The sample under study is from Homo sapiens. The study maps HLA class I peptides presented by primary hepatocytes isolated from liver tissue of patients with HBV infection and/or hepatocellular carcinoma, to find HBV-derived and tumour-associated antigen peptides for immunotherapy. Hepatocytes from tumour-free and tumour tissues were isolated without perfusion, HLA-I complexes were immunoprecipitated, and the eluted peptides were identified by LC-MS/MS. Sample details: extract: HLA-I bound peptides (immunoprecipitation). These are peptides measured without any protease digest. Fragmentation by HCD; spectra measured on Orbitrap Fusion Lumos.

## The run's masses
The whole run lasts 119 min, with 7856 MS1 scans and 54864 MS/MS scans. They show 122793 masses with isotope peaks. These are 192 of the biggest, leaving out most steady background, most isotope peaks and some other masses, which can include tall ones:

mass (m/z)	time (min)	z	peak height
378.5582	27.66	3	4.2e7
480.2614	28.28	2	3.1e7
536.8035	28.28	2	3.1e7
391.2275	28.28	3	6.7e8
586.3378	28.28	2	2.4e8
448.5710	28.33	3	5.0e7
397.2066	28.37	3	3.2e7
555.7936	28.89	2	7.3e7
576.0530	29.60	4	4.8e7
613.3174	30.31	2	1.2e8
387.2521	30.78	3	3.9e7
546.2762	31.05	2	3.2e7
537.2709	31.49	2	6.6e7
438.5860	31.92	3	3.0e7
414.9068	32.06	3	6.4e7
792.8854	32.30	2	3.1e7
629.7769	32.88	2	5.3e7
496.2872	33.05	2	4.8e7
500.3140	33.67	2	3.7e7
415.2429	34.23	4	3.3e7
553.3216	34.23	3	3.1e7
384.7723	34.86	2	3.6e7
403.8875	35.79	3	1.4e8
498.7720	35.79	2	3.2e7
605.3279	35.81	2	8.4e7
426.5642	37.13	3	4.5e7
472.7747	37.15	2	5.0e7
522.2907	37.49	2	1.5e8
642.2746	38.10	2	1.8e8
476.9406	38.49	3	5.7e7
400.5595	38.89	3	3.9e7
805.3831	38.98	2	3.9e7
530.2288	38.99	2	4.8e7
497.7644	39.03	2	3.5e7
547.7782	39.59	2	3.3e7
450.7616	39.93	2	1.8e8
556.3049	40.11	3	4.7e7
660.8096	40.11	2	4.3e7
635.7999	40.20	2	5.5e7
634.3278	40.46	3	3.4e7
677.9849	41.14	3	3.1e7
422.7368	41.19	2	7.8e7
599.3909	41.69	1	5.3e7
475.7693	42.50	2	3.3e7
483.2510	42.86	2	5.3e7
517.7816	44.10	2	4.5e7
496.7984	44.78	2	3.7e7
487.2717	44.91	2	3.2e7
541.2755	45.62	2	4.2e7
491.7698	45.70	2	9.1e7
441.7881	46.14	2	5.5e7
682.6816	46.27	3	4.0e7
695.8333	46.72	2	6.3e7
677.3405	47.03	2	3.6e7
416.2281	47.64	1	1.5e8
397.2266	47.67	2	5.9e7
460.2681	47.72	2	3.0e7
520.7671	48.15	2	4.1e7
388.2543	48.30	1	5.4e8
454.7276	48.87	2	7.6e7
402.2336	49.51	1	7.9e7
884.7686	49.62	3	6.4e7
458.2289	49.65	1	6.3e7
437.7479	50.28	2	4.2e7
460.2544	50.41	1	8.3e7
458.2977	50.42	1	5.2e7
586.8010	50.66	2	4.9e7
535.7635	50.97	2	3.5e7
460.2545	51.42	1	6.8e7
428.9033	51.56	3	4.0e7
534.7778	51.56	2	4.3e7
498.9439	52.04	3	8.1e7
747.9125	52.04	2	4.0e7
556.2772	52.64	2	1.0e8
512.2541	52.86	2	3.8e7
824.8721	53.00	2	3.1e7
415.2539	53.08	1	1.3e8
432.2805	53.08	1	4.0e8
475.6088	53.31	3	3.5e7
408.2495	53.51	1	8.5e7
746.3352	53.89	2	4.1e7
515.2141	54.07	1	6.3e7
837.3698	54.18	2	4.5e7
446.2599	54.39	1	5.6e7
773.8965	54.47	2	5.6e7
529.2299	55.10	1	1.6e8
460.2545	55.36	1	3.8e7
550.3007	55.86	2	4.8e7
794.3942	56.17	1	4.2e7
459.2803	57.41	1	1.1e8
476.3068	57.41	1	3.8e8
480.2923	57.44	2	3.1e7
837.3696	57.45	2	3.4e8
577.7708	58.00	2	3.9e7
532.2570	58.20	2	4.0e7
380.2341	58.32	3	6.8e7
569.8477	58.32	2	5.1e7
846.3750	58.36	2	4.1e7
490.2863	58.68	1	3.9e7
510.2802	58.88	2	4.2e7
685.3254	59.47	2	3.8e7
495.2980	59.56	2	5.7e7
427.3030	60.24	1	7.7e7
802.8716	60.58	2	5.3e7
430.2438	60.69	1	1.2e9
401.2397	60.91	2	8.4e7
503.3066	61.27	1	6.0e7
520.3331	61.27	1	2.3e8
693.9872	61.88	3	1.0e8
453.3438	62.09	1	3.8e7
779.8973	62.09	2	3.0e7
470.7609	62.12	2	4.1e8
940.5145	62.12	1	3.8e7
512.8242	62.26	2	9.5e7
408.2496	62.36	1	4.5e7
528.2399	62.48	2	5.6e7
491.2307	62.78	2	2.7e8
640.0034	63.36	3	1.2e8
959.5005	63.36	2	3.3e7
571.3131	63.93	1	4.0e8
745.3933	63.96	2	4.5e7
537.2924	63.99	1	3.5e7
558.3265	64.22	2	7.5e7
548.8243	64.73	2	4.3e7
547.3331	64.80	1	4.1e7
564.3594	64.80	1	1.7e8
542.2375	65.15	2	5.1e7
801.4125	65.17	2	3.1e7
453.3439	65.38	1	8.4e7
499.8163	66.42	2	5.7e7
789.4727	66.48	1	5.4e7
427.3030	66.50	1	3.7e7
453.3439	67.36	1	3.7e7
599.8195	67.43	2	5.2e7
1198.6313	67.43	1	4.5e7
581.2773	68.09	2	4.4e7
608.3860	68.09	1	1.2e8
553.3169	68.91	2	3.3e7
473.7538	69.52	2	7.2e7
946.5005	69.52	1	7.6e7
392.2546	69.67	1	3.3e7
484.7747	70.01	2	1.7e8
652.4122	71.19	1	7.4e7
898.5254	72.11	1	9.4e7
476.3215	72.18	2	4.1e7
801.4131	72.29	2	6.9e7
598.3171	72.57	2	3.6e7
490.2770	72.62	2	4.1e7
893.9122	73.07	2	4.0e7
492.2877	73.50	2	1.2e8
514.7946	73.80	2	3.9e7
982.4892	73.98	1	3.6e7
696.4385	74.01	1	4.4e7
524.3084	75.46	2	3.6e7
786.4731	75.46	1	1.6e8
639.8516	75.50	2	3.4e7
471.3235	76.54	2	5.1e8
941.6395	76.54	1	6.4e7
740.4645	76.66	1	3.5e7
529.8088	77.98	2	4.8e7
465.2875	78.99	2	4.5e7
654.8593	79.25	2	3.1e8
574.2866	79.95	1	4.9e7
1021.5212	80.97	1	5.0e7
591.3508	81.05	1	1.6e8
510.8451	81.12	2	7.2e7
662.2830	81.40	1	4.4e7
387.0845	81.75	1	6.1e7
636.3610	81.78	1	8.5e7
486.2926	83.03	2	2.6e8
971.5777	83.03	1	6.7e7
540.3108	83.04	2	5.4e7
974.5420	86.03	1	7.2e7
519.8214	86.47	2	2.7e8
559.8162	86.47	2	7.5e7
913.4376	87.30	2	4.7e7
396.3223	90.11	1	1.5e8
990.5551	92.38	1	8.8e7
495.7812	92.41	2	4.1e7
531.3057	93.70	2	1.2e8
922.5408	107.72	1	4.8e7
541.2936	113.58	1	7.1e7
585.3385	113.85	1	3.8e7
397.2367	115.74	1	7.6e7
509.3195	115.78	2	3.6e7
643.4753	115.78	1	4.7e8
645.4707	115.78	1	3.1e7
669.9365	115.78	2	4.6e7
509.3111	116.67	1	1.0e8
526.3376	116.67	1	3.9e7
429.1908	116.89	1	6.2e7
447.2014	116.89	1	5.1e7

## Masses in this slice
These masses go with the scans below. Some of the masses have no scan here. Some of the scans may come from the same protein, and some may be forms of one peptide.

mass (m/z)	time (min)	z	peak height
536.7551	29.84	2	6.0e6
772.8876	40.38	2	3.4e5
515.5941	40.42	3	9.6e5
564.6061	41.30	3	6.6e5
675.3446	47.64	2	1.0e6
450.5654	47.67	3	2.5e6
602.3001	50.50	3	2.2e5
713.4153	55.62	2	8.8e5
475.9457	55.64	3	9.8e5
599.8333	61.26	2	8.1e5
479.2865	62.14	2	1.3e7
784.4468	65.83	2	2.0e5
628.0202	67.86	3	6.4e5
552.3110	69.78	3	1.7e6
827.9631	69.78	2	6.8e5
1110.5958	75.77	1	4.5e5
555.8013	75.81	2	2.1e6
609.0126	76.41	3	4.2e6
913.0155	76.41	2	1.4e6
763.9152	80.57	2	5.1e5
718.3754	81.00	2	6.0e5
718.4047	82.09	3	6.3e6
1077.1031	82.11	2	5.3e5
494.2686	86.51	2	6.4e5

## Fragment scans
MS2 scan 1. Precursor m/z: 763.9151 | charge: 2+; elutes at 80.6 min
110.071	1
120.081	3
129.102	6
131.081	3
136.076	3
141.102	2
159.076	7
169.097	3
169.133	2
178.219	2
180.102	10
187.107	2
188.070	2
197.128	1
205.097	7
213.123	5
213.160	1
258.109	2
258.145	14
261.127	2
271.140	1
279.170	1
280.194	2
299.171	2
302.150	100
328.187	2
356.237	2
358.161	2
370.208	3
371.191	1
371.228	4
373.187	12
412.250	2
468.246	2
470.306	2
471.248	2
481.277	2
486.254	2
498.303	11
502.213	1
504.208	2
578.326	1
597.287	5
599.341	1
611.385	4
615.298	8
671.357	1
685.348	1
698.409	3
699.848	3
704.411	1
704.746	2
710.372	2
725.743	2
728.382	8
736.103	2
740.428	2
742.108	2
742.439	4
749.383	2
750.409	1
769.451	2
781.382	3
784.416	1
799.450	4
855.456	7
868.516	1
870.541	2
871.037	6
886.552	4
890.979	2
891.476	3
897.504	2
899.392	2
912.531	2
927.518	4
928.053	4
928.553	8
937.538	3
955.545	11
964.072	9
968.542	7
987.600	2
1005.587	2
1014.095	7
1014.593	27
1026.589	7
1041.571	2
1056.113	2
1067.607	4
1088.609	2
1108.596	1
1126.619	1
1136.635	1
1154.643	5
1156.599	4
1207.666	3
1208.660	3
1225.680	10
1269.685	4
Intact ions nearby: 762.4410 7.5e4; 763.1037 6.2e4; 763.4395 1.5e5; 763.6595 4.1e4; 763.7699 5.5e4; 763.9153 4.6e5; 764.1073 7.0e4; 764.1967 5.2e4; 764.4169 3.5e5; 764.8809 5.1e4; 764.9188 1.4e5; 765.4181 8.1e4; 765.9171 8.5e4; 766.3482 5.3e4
Annotated peaks:
  205.097 y_1 +W
  302.150 y_2 +P
  373.187 y_3 +A
  671.357 y_6 +VAQ
  799.450 y_7 +K
  912.531 y_8 +L
  1041.571 y_9 +E
  1156.599 y_10 +D
  1269.685 y_11 +L
  159.076 b_2 +SA
  258.145 b_3 +V
  371.228 b_4 +L
  486.254 b_5 +D
  615.298 b_6 +E
  728.382 b_7 +L
  955.545 b_9 +KV
  1026.589 b_10 +A
  1154.643 b_11 +Q
  1225.680 b_12 +A
  468.246 b_5-H2O
  597.287 b_6-H2O
  710.372 b_7-H2O
  937.538 b_9-H2O
  1136.635 b_11-H2O
  1207.666 b_12-H2O
  1208.660 b_12-NH3
  131.081 a_2
  141.102 int. AP-CO
  169.097 int. AP
  213.160 int. VL
  271.140 int. AQA
  299.171 int. VAQ
  328.187 int. VLD
  358.161 int. LDE
  370.208 int. VAQA
  471.248 int. LDEL
Match: SAVLDELKVAQAPW, high, 99%
Protein: Carbamoyl-phosphate synthase [ammonia], mitochondrial (CPS1, P31327)

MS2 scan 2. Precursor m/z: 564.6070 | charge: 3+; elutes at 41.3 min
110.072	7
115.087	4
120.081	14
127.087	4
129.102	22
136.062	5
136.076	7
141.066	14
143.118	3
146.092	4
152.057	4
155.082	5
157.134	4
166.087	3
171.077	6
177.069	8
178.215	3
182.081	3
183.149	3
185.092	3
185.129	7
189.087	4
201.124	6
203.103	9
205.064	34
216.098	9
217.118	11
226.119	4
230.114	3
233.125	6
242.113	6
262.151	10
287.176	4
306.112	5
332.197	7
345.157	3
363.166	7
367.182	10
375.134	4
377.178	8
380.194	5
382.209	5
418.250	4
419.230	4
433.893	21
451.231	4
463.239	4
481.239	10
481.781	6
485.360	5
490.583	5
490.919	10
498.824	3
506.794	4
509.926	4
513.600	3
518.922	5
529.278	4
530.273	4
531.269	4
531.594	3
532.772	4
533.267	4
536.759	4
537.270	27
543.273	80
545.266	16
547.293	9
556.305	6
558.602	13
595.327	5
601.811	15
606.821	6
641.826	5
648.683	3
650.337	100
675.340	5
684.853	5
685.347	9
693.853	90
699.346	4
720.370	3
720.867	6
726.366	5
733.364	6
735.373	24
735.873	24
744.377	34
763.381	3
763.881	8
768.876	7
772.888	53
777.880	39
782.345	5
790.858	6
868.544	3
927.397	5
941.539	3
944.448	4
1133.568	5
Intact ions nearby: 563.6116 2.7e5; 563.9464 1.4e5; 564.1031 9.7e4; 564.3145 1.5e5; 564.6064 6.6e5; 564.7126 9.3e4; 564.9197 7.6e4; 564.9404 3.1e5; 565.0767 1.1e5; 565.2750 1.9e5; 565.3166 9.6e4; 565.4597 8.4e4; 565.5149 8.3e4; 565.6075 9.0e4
Annotated peaks:
  262.151 y_2 +RS
  377.178 y_3 +D
  733.364 y_6 +RAE
  367.182 y_6²⁺
  481.239 y_8²⁺ +ID
  545.266 y_9²⁺ +Q
  601.811 y_10²⁺ +L
  650.337 y_11²⁺ +P
  693.853 y_12²⁺ +S
  744.377 y_13²⁺ +T
  772.888 y_14²⁺ +G
  205.064 b_2 +M(+15.99)G
  306.112 b_3 +T
  944.448 y_8-NH3
  536.759 y_9-NH3²⁺
  641.826 y_11-NH3²⁺
  684.853 y_12-H2O²⁺
  735.373 y_13-H2O²⁺
  763.881 y_14-H2O²⁺
  141.066 b_2-CH4SO
  242.113 b_3-CH4SO
  375.134 b_4-H2O
  177.069 a_2
  543.273 prec-CH4SO³⁺
  558.602 prec-H2O³⁺
  171.077 int. TS-H2O
  185.092 int. SP
  189.087 int. TS
  735.873 y_13-H2O²⁺+i
Match: M(+15.99)GTSPLQIDRAEDRS, high, 99%
Protein: Carbamoyl-phosphate synthase [ammonia], mitochondrial (CPS1, P31327)

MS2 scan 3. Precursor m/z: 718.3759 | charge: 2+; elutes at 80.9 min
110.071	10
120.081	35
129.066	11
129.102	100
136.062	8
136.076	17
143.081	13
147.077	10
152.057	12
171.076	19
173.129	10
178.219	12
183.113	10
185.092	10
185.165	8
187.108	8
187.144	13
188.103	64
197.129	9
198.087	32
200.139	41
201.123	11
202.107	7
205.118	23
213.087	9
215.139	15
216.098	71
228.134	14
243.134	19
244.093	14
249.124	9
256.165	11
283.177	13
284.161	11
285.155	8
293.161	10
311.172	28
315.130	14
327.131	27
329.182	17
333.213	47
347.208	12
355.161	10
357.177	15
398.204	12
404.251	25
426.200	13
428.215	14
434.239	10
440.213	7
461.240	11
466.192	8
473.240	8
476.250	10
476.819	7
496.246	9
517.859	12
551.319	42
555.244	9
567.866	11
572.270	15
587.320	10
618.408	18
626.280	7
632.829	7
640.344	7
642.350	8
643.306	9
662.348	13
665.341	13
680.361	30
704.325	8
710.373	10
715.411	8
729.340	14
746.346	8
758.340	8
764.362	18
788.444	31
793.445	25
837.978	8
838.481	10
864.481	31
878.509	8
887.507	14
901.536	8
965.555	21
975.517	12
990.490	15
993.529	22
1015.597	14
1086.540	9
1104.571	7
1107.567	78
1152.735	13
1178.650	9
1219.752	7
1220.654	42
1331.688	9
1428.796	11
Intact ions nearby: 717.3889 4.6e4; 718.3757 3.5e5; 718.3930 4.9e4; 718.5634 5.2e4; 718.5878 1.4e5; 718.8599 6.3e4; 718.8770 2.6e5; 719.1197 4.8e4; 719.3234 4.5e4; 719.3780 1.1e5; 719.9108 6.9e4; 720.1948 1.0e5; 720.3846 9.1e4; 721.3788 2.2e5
Annotated peaks:
  205.118 y_2 +SV
  333.213 y_3 +K
  404.251 y_4 +A
  551.319 y_5 +F
  680.361 y_6 +E
  793.445 y_7 +L
  864.481 y_8 +A
  993.529 y_9 +E
  1107.567 y_10 +N
  1220.654 y_11 +L
  216.098 b_2 +NT
  329.182 b_3 +L
  572.270 b_5 +NE
  643.306 b_6 +A
  187.108 y_2-H2O
  662.348 y_6-H2O
  975.517 y_9-H2O
  198.087 b_2-H2O
  311.172 b_3-H2O
  426.200 b_4-NH3
  555.244 b_5-NH3
  626.280 b_6-NH3
  188.103 a_2
  187.144 int. TL-CO
  197.129 int. TL-H2O
  200.139 int. AK
  215.139 int. TL
  228.134 int. LN
  243.134 int. LE
  244.093 int. NE
  315.130 int. NEA
  347.208 int. FAK
  357.177 int. LNE
  428.215 int. LNEA
  434.239 int. FAKS
  461.240 int. ALEF
  476.250 int. EFAK
  120.081 imm. F
Match: NTLNEALEFAKSV, high, 99%
Protein: Carbamoyl-phosphate synthase [ammonia], mitochondrial (CPS1, P31327)

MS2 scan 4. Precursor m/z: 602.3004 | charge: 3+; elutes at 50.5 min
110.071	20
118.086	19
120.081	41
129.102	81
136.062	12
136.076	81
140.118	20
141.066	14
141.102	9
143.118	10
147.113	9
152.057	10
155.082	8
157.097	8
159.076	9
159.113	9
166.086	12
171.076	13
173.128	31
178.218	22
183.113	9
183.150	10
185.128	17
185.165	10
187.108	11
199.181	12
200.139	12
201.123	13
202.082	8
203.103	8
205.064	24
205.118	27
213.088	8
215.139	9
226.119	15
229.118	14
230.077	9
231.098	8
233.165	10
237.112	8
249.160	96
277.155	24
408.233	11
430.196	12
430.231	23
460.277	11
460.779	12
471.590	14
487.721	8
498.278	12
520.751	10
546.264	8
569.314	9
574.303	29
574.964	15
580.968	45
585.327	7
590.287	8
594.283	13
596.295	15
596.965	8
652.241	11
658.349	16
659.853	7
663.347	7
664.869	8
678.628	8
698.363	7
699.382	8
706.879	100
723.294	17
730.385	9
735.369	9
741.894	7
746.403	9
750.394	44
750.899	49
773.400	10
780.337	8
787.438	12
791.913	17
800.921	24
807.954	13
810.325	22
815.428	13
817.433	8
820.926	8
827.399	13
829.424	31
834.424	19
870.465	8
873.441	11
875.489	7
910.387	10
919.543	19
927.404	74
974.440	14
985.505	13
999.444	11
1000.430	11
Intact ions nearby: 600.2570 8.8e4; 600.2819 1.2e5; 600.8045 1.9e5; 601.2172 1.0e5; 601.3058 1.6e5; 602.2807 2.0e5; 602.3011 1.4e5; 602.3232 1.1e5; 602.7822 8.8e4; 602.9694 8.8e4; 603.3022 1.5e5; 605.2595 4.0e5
Relative to scan 2, this peptide measures about 113.08 Da heavier. Shared peaks include scan 2's b_2. Moved by the same mass, divided by the ion's charge: that scan's y_10²⁺ to 658.349 (y_11²⁺ here), y_11²⁺ to 706.879 (y_12²⁺ here), y_12²⁺ to 750.394 (y_13²⁺ here), y_13²⁺ to 800.921 (y_14²⁺ here), y_14²⁺ to 829.424 (y_15²⁺ here).
Annotated peaks:
  658.349 y_11²⁺
  706.879 y_12²⁺ +P
  750.394 y_13²⁺ +S
  800.921 y_14²⁺ +T
  829.424 y_15²⁺ +G
  205.064 b_2 +M(+15.99)G
  201.123 y_2-H2O
  698.363 y_12-NH3²⁺
  791.913 y_14-H2O²⁺
  820.926 y_15-NH3²⁺
  141.066 b_2-CH4SO
  827.399 b_8-NH3
  580.968 prec-CH4SO³⁺
  596.295 prec-H2O³⁺
  750.899 y_13²⁺+i
Match: M(+15.99)GTSPLQIDRAEDRSI, fairly high, 90%
Protein: Carbamoyl-phosphate synthase [ammonia], mitochondrial (CPS1, P31327)

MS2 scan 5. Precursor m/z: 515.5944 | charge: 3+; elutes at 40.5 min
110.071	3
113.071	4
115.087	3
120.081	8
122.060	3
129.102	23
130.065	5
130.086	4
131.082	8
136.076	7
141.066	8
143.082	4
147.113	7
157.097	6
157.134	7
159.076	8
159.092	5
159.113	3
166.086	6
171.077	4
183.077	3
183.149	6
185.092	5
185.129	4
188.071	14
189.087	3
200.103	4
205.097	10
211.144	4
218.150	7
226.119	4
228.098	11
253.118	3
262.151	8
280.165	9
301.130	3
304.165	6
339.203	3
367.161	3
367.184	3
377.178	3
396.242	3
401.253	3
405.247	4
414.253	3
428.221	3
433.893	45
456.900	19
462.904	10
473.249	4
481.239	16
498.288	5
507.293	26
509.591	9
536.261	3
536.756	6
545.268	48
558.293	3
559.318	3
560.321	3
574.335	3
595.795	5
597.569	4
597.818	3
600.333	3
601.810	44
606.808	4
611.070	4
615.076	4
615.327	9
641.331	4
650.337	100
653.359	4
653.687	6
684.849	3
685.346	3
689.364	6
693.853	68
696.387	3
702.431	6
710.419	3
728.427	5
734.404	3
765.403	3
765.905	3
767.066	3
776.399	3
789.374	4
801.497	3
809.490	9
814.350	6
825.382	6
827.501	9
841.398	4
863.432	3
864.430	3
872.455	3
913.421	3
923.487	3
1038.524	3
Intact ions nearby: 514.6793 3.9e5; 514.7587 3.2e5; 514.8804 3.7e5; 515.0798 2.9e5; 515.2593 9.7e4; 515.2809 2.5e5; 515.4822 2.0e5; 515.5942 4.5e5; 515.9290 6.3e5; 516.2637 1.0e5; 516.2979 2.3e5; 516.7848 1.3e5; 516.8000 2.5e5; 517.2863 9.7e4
Relative to scan 2, the neutral mass is about 147.04 Da lighter. Recurring here: that scan's y_2, y_3, y_6²⁺, y_8²⁺, y_9²⁺, y_10²⁺, y_11²⁺ and y_12²⁺. Moved by the same mass: that scan's b_3 to 159.076 (b_2 here).
Annotated peaks:
  262.151 y_2 +RS
  377.178 y_3 +D
  367.184 y_6²⁺ +RAE
  481.239 y_8²⁺ +ID
  545.268 y_9²⁺ +Q
  601.810 y_10²⁺ +L
  650.337 y_11²⁺ +P
  433.893 y_11³⁺
  693.853 y_12²⁺ +S
  462.904 y_12³⁺
  159.076 b_2 +GT
  536.261 y_9-H2O²⁺
  536.756 y_9-NH3²⁺
  641.331 y_11-H2O²⁺
  684.849 y_12-H2O²⁺
  685.346 y_12-NH3²⁺
  141.066 b_2-H2O
  228.098 b_3-H2O
  131.082 a_2
  509.591 prec-H2O³⁺
  157.097 int. SP-CO
  171.077 int. TS-H2O
  183.149 int. PL-CO
  185.092 int. SP
  189.087 int. TS
  211.144 int. PL
  339.203 int. PLQ
Match: GTSPLQIDRAEDRS, high, 99%
Protein: Carbamoyl-phosphate synthase [ammonia], mitochondrial (CPS1, P31327)

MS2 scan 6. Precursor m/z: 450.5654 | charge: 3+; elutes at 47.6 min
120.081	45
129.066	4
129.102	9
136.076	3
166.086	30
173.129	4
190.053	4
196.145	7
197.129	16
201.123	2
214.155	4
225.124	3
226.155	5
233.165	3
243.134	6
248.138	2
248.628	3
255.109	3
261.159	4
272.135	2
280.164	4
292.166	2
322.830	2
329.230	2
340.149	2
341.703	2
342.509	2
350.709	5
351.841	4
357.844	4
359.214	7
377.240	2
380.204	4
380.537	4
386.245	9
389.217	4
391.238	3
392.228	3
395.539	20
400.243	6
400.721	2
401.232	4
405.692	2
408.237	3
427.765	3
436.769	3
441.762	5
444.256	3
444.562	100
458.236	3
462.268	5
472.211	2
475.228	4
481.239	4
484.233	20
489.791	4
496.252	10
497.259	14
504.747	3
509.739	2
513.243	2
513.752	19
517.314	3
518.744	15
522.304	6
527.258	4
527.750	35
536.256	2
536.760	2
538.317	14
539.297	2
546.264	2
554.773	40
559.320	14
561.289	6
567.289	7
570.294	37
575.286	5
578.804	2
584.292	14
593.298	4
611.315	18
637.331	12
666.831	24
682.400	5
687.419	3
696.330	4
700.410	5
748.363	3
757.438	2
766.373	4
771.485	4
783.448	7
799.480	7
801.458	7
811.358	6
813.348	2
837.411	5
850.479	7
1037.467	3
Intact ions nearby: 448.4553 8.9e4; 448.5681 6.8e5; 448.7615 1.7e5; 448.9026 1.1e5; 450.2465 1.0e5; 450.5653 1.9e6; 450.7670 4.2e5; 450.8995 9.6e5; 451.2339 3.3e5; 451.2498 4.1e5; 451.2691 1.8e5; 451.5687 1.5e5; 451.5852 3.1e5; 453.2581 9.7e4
Annotated peaks:
  166.086 y_1 +F
  522.304 y_4 +RSI
  637.331 y_5 +D
  766.373 y_6 +E
  837.411 y_7 +A
  497.259 y_8²⁺ +R
  554.773 y_9²⁺ +D
  611.315 y_10²⁺ +I
  261.159 y_2-H2O
  748.363 y_6-H2O
  546.264 y_9-NH3²⁺
  225.124 b_2-NH3
  340.149 b_3-NH3
  496.252 b_4-NH3
  248.138 b_4-H2O²⁺
  248.628 b_4-NH3²⁺
  567.289 b_5-NH3
  696.330 b_6-NH3
  811.358 b_7-NH3
  405.692 b_7-H2O²⁺
  484.233 b_8-NH3²⁺
  527.258 b_9-H2O²⁺
  527.750 b_9-NH3²⁺
  584.292 b_10-NH3²⁺
  214.155 a_2
  444.562 prec-H2O³⁺
  173.129 int. SI-CO
  201.123 int. SI
  272.135 int. DR
  120.081 imm. F
Match: QIDRAEDRSIF, high, 99%
Protein: Carbamoyl-phosphate synthase [ammonia], mitochondrial (CPS1, P31327)

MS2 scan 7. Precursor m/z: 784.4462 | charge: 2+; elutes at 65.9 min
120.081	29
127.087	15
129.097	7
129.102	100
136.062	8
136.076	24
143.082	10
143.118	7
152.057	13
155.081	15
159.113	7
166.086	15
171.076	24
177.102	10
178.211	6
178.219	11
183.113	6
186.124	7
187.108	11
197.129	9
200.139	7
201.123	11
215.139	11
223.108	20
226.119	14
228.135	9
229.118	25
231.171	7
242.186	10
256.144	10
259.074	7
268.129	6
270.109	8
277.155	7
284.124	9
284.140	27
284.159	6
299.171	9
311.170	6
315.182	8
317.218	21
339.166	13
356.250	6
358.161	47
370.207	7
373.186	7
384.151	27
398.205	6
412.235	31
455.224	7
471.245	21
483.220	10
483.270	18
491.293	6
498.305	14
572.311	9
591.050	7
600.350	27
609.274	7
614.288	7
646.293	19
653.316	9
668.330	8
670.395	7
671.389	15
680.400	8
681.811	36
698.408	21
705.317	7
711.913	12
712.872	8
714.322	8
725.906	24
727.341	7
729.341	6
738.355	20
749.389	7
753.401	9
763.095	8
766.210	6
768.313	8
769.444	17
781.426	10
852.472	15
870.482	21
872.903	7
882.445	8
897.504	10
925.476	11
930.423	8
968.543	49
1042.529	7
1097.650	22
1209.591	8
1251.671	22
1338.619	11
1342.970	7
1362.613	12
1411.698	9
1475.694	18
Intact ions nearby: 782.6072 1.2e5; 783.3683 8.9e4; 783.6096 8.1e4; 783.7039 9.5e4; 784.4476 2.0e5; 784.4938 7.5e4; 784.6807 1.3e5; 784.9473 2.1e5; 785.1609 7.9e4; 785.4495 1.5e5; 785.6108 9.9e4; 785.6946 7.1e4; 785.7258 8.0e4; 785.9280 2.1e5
Annotated peaks:
  317.218 y_3 +KAV
  600.350 y_5 +PW
  671.389 y_6 +A
  870.482 y_8 +AQ
  1097.650 y_10 +KV
  670.395 y_12²⁺ +EL
  229.118 b_2 +LD
  358.161 b_3 +E
  471.245 b_4 +L
  698.408 b_6 +KV
  769.444 b_7 +A
  897.504 b_8 +Q
  968.543 b_9 +A
  1251.671 b_11 +PW
  725.906 b_13²⁺ +KA
  680.400 b_6-H2O
  201.123 a_2
  299.171 int. VAQ
  370.207 int. VAQA
  412.235 int. PWK
  483.270 int. APWK
Match: LDELKVAQAPWKAV, high, 99%
Protein: Carbamoyl-phosphate synthase [ammonia], mitochondrial (CPS1, P31327)

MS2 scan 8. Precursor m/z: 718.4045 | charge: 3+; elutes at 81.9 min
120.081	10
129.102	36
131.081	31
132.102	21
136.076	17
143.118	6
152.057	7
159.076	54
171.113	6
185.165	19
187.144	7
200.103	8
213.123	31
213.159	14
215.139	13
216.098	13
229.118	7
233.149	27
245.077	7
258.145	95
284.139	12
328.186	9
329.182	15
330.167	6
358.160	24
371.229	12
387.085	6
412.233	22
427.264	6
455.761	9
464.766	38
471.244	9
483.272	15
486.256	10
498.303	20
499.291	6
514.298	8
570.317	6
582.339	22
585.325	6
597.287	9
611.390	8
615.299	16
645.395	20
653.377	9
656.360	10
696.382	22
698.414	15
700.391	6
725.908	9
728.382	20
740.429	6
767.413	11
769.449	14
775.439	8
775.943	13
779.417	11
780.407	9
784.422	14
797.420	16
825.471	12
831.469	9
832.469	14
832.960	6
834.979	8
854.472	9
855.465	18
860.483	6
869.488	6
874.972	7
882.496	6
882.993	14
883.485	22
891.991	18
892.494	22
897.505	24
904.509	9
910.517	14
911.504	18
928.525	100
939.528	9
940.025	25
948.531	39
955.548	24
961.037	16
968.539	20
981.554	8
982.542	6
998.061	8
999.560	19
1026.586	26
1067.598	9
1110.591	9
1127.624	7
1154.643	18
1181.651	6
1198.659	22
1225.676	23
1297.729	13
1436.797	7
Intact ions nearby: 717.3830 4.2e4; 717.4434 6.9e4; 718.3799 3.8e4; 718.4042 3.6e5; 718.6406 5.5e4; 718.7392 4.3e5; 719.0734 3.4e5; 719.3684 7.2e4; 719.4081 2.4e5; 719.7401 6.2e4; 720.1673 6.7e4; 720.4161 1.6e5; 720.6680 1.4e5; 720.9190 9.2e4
Against scan 1, the neutral mass is about 626.38 Da heavier. Recurring here: scan 1's b_4, b_5, b_6, b_7, b_9, b_10, b_11 and b_12. Moved by the same mass: that scan's y_1 to 831.469 (y_7 here), y_2 to 928.525 (y_8 here), y_3 to 999.560 (y_9 here), y_6 to 1297.729 (y_12 here).
Annotated peaks:
  132.102 y_1 +L
  233.149 y_2 +T
  645.395 y_6
  831.469 y_7 +W
  928.525 y_8 +P
  464.766 y_8²⁺
  999.560 y_9 +A
  1127.624 y_10 +Q
  1198.659 y_11 +A
  1297.729 y_12 +V
  891.991 y_16²⁺
  948.531 y_17²⁺ +L
  998.061 y_18²⁺ +V
  159.076 b_2 +SA
  258.145 b_3 +V
  371.229 b_4 +L
  486.256 b_5 +D
  615.299 b_6 +E
  728.382 b_7 +L
  955.548 b_9 +KV
  1026.586 b_10 +A
  1154.643 b_11 +Q
  1225.676 b_12 +A
  854.472 b_16²⁺
  961.037 b_18²⁺ +VN
  215.139 y_2-H2O
  329.182 y_3-H2O
  330.167 y_3-NH3
  499.291 y_5-H2O
  910.517 y_8-H2O
  911.504 y_8-NH3
  455.761 y_8-H2O²⁺
  981.554 y_9-H2O
  982.542 y_9-NH3
  1110.591 y_10-NH3
  825.471 y_15-H2O²⁺
  882.993 y_16-H2O²⁺
  883.485 y_16-NH3²⁺
  939.528 y_17-H2O²⁺
  940.025 y_17-NH3²⁺
  597.287 b_6-H2O
  131.081 a_2
  700.391 a_7
  143.118 int. AV-CO
  171.113 int. AV
  185.165 int. VL-CO
  200.103 int. AQ
  213.159 int. VL
  216.098 int. NT
  229.118 int. LD
  245.077 int. DE
  284.139 int. PW
  328.186 int. VLD
  358.160 int. LDE
  412.233 int. PWK
  427.264 int. KVAQ
  471.244 int. LDEL
  483.272 int. APWK
  582.339 int. PWKAV
  696.382 int. PWKAVN
  892.494 y_16²⁺+i
Match: SAVLDELKVAQAPWKAVNTL, high, 99%
Protein: Carbamoyl-phosphate synthase [ammonia], mitochondrial (CPS1, P31327)

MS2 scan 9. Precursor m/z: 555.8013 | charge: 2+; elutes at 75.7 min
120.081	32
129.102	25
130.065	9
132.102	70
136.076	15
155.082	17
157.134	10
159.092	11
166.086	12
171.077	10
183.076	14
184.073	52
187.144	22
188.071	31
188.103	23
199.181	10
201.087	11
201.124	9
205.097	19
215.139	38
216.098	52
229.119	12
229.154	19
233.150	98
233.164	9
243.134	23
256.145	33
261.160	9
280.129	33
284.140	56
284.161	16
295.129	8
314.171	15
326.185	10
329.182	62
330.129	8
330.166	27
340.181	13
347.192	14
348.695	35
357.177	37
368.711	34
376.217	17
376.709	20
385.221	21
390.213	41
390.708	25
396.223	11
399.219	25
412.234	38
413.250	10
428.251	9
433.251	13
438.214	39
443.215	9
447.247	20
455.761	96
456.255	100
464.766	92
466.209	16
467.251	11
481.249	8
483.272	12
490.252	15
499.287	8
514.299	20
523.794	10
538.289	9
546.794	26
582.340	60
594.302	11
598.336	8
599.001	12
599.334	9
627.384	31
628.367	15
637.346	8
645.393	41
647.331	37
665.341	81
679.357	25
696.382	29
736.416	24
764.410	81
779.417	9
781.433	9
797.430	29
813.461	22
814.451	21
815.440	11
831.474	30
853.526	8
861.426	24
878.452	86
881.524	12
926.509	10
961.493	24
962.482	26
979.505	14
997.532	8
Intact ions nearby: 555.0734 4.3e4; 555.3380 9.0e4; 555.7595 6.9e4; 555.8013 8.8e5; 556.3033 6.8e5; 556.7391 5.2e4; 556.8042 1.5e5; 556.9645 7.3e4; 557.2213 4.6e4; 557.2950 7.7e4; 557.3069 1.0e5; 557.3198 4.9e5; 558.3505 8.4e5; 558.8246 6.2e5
Against scan 8, this peptide measures about 1042.60 Da lighter. Shared peaks include that scan's y_1, y_2, y_6, y_7 and y_8²⁺. Moved by the same mass: scan 8's b_12 to 183.076 (b_2 here).
Annotated peaks:
  132.102 y_1 +L
  233.150 y_2 +T
  347.192 y_3 +N
  645.393 y_6 +KAV
  831.474 y_7 +W
  464.766 y_8²⁺ +P
  183.076 b_2 +(-17.03)-QA
  280.129 b_3 +P
  466.209 b_4 +W
  594.302 b_5 +K
  665.341 b_6 +A
  764.410 b_7 +V
  878.452 b_8 +N
  979.505 b_9 +T
  490.252 b_9²⁺
  215.139 y_2-H2O
  329.182 y_3-H2O
  330.166 y_3-NH3
  428.251 y_4-H2O
  499.287 y_5-H2O
  627.384 y_6-H2O
  628.367 y_6-NH3
  813.461 y_7-H2O
  814.451 y_7-NH3
  455.761 y_8-H2O²⁺
  456.255 y_8-NH3²⁺
  647.331 b_6-H2O
  861.426 b_8-NH3
  961.493 b_9-H2O
  962.482 b_9-NH3
  481.249 b_9-H2O²⁺
  155.082 a_2
  438.214 a_4
  637.346 a_6
  736.416 a_7
  546.794 prec-H2O²⁺
  188.103 int. NT-CO
  216.098 int. NT
  256.145 int. PW-CO
  284.140 int. PW
  412.234 int. PWK
  413.250 int. KAVN
  483.272 int. APWK
  582.340 int. PWKAV
  696.382 int. PWKAVN
  159.092 imm. W
Match: (-17.03)-QAPWKAVNTL, high, 99%
Protein: Carbamoyl-phosphate synthase [ammonia], mitochondrial (CPS1, P31327)

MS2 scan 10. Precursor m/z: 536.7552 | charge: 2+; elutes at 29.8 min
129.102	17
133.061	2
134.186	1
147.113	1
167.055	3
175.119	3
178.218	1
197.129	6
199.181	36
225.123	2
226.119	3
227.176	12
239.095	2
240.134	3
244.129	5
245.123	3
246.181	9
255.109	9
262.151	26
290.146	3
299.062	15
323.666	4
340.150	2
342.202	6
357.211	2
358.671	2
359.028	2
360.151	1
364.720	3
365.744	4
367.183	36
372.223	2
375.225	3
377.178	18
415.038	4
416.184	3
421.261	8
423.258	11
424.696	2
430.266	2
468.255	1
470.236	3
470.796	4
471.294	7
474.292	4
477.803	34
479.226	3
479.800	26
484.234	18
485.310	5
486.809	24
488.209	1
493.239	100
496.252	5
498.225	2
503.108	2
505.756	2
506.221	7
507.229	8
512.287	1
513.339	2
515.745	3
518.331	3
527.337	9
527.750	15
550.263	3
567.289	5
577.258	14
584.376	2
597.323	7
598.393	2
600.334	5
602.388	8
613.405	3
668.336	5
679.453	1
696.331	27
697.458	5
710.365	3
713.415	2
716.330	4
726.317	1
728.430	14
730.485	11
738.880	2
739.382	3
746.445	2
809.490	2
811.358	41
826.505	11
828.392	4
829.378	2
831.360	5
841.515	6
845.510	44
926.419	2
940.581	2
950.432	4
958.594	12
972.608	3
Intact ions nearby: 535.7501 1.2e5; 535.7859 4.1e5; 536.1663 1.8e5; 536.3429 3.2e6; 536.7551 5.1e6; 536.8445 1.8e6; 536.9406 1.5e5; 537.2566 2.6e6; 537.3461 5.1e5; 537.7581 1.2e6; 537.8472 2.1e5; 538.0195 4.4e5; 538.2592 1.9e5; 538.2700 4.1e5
Against scan 5, this peptide measures about 472.27 Da lighter. The peaks in common include scan 5's y_2, y_3 and y_6²⁺.
Annotated peaks:
  262.151 y_2 +RS
  377.178 y_3 +D
  506.221 y_4 +E
  577.258 y_5 +A
  367.183 y_6²⁺ +R
  424.696 y_7²⁺ +D
  225.123 b_2 +(-17.03)-QI
  340.150 b_3 +D
  496.252 b_4 +R
  567.289 b_5 +A
  696.331 b_6 +E
  811.358 b_7 +D
  484.234 b_8²⁺ +R
  245.123 y_2-NH3
  360.151 y_3-NH3
  488.209 y_4-H2O
  716.330 y_6-NH3
  358.671 y_6-NH3²⁺
  831.360 y_7-NH3
  416.184 y_7-NH3²⁺
  479.226 b_4-NH3
  550.263 b_5-NH3
  950.432 b_8-NH3
  197.129 a_2
  468.255 a_4
  668.336 a_6
  527.750 prec-H2O²⁺
Match: (-17.03)-QIDRAEDRS, high, 99%
Protein: Carbamoyl-phosphate synthase [ammonia], mitochondrial (CPS1, P31327)
Probable co-eluting peptide: ILDKKVEKV/2 at m/z 536.34, with b_2 227.176, y_2 246.181, b_3 342.202, y_3 375.225, y_4 474.292, b_5 598.393, y_5 602.388, b_6 697.458, y_6 730.485, b_7 826.505, y_7 845.510, y_8 958.594

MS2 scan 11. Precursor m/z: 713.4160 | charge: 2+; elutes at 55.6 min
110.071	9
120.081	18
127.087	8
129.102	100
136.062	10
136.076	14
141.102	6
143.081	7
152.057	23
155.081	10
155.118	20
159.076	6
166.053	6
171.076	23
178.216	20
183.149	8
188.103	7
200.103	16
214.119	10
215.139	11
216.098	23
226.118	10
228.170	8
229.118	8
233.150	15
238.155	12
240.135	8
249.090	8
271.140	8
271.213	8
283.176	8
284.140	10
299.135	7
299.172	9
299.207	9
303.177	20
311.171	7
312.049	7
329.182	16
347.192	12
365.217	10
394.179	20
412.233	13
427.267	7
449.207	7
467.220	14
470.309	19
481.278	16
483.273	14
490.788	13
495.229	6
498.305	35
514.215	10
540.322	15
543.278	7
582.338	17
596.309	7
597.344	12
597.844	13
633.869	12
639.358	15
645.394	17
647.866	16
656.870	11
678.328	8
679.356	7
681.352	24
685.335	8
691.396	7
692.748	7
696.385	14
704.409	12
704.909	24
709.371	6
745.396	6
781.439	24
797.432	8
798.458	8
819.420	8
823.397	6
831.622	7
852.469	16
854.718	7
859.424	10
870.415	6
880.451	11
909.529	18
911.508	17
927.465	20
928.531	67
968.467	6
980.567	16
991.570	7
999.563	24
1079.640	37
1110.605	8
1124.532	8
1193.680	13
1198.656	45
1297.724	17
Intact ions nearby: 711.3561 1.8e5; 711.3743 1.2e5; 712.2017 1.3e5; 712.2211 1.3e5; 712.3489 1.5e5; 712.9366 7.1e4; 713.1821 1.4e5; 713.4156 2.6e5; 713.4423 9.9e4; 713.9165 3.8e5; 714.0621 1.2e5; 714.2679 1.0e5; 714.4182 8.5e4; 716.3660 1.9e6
Relative to scan 8, this peptide measures about 727.37 Da lighter. The peaks in common include scan 8's y_2, y_6, y_8, y_9, y_11 and y_12. Shifted by that mass, divided by the ion's charge: that scan's b_9 to 228.170 (b_2 here), b_10 to 299.207 (b_3 here), b_11 to 427.267 (b_4 here), b_12 to 498.305 (b_5 here), b_16²⁺ to 490.788 (b_9²⁺ here).
Annotated peaks:
  233.150 y_2 +TL
  347.192 y_3 +N
  645.394 y_6 +KAV
  928.531 y_8 +PW
  999.563 y_9 +A
  1198.656 y_11 +AQ
  1297.724 y_12 +V
  228.170 b_2 +KV
  299.207 b_3 +A
  427.267 b_4 +Q
  498.305 b_5 +A
  781.439 b_7 +PW
  909.529 b_8 +K
  980.567 b_9 +A
  490.788 b_9²⁺
  1079.640 b_10 +V
  540.322 b_10²⁺
  1193.680 b_11 +N
  597.344 b_11²⁺
  647.866 b_12²⁺ +T
  215.139 y_2-H2O
  329.182 y_3-H2O
  911.508 y_8-NH3
  1110.605 y_10-NH3
  481.278 b_5-NH3
  639.358 b_12-NH3²⁺
  271.213 a_3
  470.309 a_5
  704.409 prec-H2O²⁺
  704.909 prec-NH3²⁺
  271.140 int. AQA
  299.172 int. VAQ
  412.233 int. PWK
  483.273 int. APWK
  582.338 int. PWKAV
  696.385 int. PWKAVN
  597.844 b_11²⁺+i
Match: KVAQAPWKAVNTL, high, 99%
Protein: Carbamoyl-phosphate synthase [ammonia], mitochondrial (CPS1, P31327)

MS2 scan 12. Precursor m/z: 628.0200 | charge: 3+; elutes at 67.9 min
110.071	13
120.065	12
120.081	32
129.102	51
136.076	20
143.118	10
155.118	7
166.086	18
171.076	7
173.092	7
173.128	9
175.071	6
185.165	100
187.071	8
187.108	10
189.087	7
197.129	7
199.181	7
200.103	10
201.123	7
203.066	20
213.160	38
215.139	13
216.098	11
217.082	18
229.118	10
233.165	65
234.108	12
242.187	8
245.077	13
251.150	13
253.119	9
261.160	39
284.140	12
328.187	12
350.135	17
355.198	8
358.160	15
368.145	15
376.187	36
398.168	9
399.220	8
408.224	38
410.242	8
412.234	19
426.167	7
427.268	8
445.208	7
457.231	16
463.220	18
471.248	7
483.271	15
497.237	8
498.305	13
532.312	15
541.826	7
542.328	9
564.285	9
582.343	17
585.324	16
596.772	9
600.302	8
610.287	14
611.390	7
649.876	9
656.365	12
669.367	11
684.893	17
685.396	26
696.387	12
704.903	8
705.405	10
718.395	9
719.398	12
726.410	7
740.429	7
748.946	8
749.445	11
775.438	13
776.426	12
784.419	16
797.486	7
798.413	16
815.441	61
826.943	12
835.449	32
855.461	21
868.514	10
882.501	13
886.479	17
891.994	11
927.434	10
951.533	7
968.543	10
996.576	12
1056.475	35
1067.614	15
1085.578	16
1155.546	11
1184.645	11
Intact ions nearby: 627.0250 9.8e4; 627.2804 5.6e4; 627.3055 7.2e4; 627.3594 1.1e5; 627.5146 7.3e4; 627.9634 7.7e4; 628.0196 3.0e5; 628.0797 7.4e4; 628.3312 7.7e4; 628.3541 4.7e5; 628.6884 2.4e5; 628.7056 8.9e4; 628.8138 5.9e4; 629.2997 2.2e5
Annotated peaks:
  120.065 y_1 +T
  234.108 y_2 +N
  532.312 y_5 +KAV
  718.395 y_6 +W
  815.441 y_7 +P
  408.224 y_7²⁺
  886.479 y_8 +A
  1085.578 y_10 +AQ
  1184.645 y_11 +V
  835.449 y_15²⁺
  891.994 y_16²⁺ +L
  213.160 b_2 +VL
  328.187 b_3 +D
  457.231 b_4 +E
  797.486 b_7 +LKV
  868.514 b_8 +A
  996.576 b_9 +Q
  1067.614 b_10 +A
  775.438 b_14²⁺
  216.098 y_2-H2O
  217.082 y_2-NH3
  798.413 y_7-NH3
  399.220 y_7-H2O²⁺
  704.903 y_13-NH3²⁺
  826.943 y_15-NH3²⁺
  185.165 a_2
  358.160 int. LDE
  412.234 int. PWK
  427.268 int. KVAQ
  471.248 int. LDEL
  483.271 int. APWK
  582.343 int. PWKAV
  696.387 int. PWKAVN
  705.405 y_13-NH3²⁺+i
Match: VLDELKVAQAPWKAVNT, high, 99%
Protein: Carbamoyl-phosphate synthase [ammonia], mitochondrial (CPS1, P31327)

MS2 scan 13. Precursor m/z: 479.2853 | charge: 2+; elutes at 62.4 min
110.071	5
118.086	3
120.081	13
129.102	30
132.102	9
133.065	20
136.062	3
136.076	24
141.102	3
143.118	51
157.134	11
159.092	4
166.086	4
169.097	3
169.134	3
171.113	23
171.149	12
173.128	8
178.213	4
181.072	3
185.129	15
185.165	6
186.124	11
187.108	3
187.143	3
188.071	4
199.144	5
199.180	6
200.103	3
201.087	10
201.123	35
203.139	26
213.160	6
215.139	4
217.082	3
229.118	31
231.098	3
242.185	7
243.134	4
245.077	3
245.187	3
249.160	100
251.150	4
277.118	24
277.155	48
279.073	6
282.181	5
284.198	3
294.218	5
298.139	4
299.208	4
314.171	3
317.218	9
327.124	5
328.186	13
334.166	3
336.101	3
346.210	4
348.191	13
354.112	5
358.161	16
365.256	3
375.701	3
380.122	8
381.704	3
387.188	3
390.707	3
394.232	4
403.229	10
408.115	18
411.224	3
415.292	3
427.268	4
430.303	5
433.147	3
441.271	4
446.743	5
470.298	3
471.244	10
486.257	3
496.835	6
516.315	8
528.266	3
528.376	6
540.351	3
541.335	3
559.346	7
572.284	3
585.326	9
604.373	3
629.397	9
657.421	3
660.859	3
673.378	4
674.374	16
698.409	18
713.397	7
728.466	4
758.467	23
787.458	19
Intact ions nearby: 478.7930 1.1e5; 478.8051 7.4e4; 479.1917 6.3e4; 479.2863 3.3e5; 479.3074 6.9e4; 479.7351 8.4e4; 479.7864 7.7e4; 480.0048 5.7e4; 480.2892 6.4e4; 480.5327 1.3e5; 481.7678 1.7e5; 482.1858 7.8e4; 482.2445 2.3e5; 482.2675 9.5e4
Annotated peaks:
  317.218 y_3 +KVA
  430.303 y_4 +L
  559.346 y_5 +E
  674.374 y_6 +D
  787.458 y_7 +L
  394.232 y_7²⁺
  171.113 b_2 +AV
  284.198 b_3 +L
  528.266 b_5 +DE
  299.208 y_3-H2O
  541.335 y_5-H2O
  143.118 a_2
Match: AVLDELKVA, fairly high, 90%
Protein: Carbamoyl-phosphate synthase [ammonia], mitochondrial (CPS1, P31327)

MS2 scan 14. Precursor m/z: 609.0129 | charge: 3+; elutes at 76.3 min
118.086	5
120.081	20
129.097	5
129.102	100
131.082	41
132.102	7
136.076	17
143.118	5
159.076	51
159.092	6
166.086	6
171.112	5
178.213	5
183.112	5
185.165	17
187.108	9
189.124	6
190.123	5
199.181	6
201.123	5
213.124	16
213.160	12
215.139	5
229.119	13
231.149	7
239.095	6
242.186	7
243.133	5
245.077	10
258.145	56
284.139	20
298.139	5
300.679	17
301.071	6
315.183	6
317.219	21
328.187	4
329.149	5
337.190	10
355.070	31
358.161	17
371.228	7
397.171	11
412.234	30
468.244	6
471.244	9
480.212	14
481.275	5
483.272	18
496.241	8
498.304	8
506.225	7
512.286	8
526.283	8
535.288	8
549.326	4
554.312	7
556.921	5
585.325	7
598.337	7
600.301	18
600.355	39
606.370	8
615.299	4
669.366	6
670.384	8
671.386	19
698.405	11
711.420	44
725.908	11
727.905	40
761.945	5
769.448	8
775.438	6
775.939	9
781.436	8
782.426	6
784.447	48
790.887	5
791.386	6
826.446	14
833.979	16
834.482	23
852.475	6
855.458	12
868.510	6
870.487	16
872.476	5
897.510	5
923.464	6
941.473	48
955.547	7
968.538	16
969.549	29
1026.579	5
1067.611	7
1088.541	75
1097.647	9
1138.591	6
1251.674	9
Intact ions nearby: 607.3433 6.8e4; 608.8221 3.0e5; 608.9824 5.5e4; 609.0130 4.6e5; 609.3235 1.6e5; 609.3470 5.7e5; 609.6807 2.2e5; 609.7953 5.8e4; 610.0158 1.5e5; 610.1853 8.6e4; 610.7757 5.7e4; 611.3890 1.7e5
Relative to scan 7, this peptide measures about 257.14 Da heavier. The peaks in common include that scan's y_3, y_5, y_6, y_8, y_10 and y_12²⁺. Moved by the same mass: that scan's b_3 to 615.299 (b_6 here), b_6 to 955.547 (b_9 here), b_7 to 1026.579 (b_10 here).
Annotated peaks:
  118.086 y_1 +V
  189.124 y_2 +A
  317.219 y_3 +K
  600.355 y_5 +PW
  300.679 y_5²⁺
  671.386 y_6 +A
  870.487 y_8 +AQ
  969.549 y_9 +V
  1097.647 y_10 +K
  549.326 y_10²⁺
  670.384 y_12²⁺ +EL
  727.905 y_13²⁺ +D
  784.447 y_14²⁺ +L
  833.979 y_15²⁺ +V
  159.076 b_2 +SA
  258.145 b_3 +V
  371.228 b_4 +L
  615.299 b_6 +DE
  955.547 b_9 +LKV
  1026.579 b_10 +A
  171.112 y_2-H2O
  782.426 y_7-NH3
  775.438 y_14-H2O²⁺
  775.939 y_14-NH3²⁺
  468.244 b_5-H2O
  131.082 a_2
  328.187 int. VLD
  358.161 int. LDE
  412.234 int. PWK
  471.244 int. LDEL
  483.272 int. APWK
  159.092 imm. W
  834.482 y_15²⁺+i
Match: SAVLDELKVAQAPWKAV, high, 99%
Protein: Carbamoyl-phosphate synthase [ammonia], mitochondrial (CPS1, P31327)
Probable co-eluting peptide: KFDDIRIYF/2 at m/z 608.82, with y_1 166.086, y_2 329.149, b_4 506.225, y_4 598.337, y_5 711.420, y_6 826.446, y_7 941.473, y_8 1088.541

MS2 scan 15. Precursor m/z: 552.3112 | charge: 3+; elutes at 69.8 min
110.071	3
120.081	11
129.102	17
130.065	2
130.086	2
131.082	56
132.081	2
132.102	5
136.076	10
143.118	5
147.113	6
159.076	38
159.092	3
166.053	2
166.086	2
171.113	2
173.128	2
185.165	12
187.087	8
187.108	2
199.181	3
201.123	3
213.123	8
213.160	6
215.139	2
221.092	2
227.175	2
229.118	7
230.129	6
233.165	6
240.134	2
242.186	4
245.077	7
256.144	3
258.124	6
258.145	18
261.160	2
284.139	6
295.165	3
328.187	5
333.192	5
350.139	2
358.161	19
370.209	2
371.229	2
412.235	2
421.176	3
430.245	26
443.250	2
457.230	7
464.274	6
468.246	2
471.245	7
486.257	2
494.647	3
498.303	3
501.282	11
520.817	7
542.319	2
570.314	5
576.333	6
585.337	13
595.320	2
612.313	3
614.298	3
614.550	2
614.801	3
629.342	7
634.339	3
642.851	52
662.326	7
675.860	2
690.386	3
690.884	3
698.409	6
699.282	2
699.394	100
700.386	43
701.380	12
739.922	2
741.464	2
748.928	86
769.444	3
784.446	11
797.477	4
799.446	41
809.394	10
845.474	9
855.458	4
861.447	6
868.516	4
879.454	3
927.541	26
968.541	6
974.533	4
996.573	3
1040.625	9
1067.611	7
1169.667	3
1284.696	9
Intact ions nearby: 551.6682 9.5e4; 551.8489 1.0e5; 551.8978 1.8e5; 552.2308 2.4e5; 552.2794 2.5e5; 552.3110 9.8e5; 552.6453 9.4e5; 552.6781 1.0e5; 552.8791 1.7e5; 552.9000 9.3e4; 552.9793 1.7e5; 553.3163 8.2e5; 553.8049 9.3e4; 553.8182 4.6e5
Compared with scan 1, the neutral mass is about 128.10 Da heavier. The peaks in common include scan 1's b_2, b_3, b_4 and b_5. Moved by the same mass: that scan's y_1 to 333.192 (y_2 here), y_2 to 430.245 (y_3 here), y_3 to 501.282 (y_4 here), y_6 to 799.446 (y_7 here), y_7 to 927.541 (y_8 here).
Annotated peaks:
  147.113 y_1 +K
  333.192 y_2 +W
  430.245 y_3 +P
  501.282 y_4 +A
  629.342 y_5 +Q
  799.446 y_7 +VA
  927.541 y_8 +K
  464.274 y_8²⁺
  1040.625 y_9 +L
  520.817 y_9²⁺
  1169.667 y_10 +E
  585.337 y_10²⁺
  1284.696 y_11 +D
  642.851 y_11²⁺
  699.394 y_12²⁺ +L
  748.928 y_13²⁺ +V
  784.446 y_14²⁺ +A
  159.076 b_2 +SA
  258.145 b_3 +V
  371.229 b_4 +L
  486.257 b_5 +D
  129.102 y_1-H2O
  130.086 y_1-NH3
  412.235 y_3-H2O
  612.313 y_5-NH3
  576.333 y_10-H2O²⁺
  634.339 y_11-NH3²⁺
  690.386 y_12-H2O²⁺
  690.884 y_12-NH3²⁺
  739.922 y_13-H2O²⁺
  240.134 b_3-H2O
  468.246 b_5-H2O
  131.082 a_2
  143.118 int. AV-CO
  171.113 int. AV
  185.165 int. VL-CO
  201.123 int. LD-CO
  213.160 int. VL
  229.118 int. LD
  242.186 int. LK
  245.077 int. DE
  256.144 int. PW-CO
  284.139 int. PW
  328.187 int. VLD
  358.161 int. LDE
  370.209 int. VAQA
  457.230 int. VLDE
  471.245 int. LDEL
  159.092 imm. W
Match: SAVLDELKVAQAPWK, high, 99%
Protein: Carbamoyl-phosphate synthase [ammonia], mitochondrial (CPS1, P31327)

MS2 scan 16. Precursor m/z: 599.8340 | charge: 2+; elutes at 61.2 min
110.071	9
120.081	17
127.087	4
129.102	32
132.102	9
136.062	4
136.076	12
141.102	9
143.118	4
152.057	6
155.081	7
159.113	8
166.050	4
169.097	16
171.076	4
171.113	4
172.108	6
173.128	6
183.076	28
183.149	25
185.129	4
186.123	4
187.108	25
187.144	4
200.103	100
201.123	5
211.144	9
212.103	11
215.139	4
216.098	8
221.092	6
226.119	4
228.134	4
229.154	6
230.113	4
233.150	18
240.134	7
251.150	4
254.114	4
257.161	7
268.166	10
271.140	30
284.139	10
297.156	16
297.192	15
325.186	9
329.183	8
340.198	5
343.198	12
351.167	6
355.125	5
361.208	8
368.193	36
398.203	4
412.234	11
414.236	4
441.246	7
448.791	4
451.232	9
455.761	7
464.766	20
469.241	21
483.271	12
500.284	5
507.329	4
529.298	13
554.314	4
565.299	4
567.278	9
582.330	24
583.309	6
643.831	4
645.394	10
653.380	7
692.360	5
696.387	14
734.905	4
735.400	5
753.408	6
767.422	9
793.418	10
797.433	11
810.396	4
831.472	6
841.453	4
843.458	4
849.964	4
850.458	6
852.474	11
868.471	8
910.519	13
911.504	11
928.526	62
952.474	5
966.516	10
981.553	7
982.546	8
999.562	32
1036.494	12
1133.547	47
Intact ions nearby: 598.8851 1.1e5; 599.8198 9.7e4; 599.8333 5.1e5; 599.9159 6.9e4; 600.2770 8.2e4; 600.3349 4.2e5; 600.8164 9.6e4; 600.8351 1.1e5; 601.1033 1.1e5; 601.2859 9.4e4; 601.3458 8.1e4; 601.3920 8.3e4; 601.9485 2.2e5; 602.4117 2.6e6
Relative to scan 11, the neutral mass is about 227.16 Da lighter. Shared peaks include that scan's y_2, y_6, y_8 and y_9. Shifted by that mass: scan 11's b_4 to 200.103 (b_2 here), b_5 to 271.140 (b_3 here), b_9 to 753.408 (b_7 here), b_10 to 852.474 (b_8 here), b_11 to 966.516 (b_9 here).
Annotated peaks:
  132.102 y_1 +L
  233.150 y_2 +T
  645.394 y_6
  831.472 y_7 +W
  928.526 y_8 +P
  464.766 y_8²⁺
  999.562 y_9 +A
  500.284 y_9²⁺
  200.103 b_2 +AQ
  271.140 b_3 +A
  368.193 b_4 +P
  753.408 b_7 +WKA
  852.474 b_8 +V
  966.516 b_9 +N
  215.139 y_2-H2O
  329.183 y_3-H2O
  910.519 y_8-H2O
  911.504 y_8-NH3
  455.761 y_8-H2O²⁺
  981.553 y_9-H2O
  183.076 b_2-NH3
  254.114 b_3-NH3
  351.167 b_4-NH3
  735.400 b_7-H2O
  172.108 a_2
  340.198 a_4
  141.102 int. AP-CO
  143.118 int. AV-CO
  169.097 int. AP
  171.113 int. AV
  216.098 int. NT
  284.139 int. PW
  297.156 int. QAP
  412.234 int. PWK
  483.271 int. APWK
  696.387 int. PWKAVN
Match: AQAPWKAVNTL, high, 99%
Protein: Carbamoyl-phosphate synthase [ammonia], mitochondrial (CPS1, P31327)

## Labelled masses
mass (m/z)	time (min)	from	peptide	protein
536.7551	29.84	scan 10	(-17.03)-QIDRAEDRS	CPS1
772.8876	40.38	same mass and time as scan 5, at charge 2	GTSPLQIDRAEDRS	CPS1
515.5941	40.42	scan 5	GTSPLQIDRAEDRS	CPS1
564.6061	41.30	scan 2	M(+15.99)GTSPLQIDRAEDRS	CPS1
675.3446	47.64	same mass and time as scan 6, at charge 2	QIDRAEDRSIF	CPS1
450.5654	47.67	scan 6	QIDRAEDRSIF	CPS1
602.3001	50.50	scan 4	M(+15.99)GTSPLQIDRAEDRSI	CPS1
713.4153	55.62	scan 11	KVAQAPWKAVNTL	CPS1
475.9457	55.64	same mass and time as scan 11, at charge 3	KVAQAPWKAVNTL	CPS1
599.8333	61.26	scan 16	AQAPWKAVNTL	CPS1
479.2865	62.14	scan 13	AVLDELKVA	CPS1
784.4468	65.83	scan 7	LDELKVAQAPWKAV	CPS1
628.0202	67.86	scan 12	VLDELKVAQAPWKAVNT	CPS1
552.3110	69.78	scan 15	SAVLDELKVAQAPWK	CPS1
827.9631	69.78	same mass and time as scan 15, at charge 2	SAVLDELKVAQAPWK	CPS1
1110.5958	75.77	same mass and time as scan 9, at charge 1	(-17.03)-QAPWKAVNTL	CPS1
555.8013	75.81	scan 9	(-17.03)-QAPWKAVNTL	CPS1
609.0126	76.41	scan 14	SAVLDELKVAQAPWKAV	CPS1
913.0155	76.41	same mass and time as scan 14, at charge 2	SAVLDELKVAQAPWKAV	CPS1
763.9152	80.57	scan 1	SAVLDELKVAQAPW	CPS1
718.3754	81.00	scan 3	NTLNEALEFAKSV	CPS1
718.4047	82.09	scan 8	SAVLDELKVAQAPWKAVNTL	CPS1
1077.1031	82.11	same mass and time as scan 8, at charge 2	SAVLDELKVAQAPWKAVNTL	CPS1
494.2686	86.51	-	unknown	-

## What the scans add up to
- Scans 1, 2, 3, 4, 5, 6, 7, 8, 9, 10, 11, 12, 13, 14, 15 and 16: 16 peptides of Carbamoyl-phosphate synthase [ammonia], mitochondrial (CPS1, P31327). These scans cover residues 1076-1122 of its 1500 residues.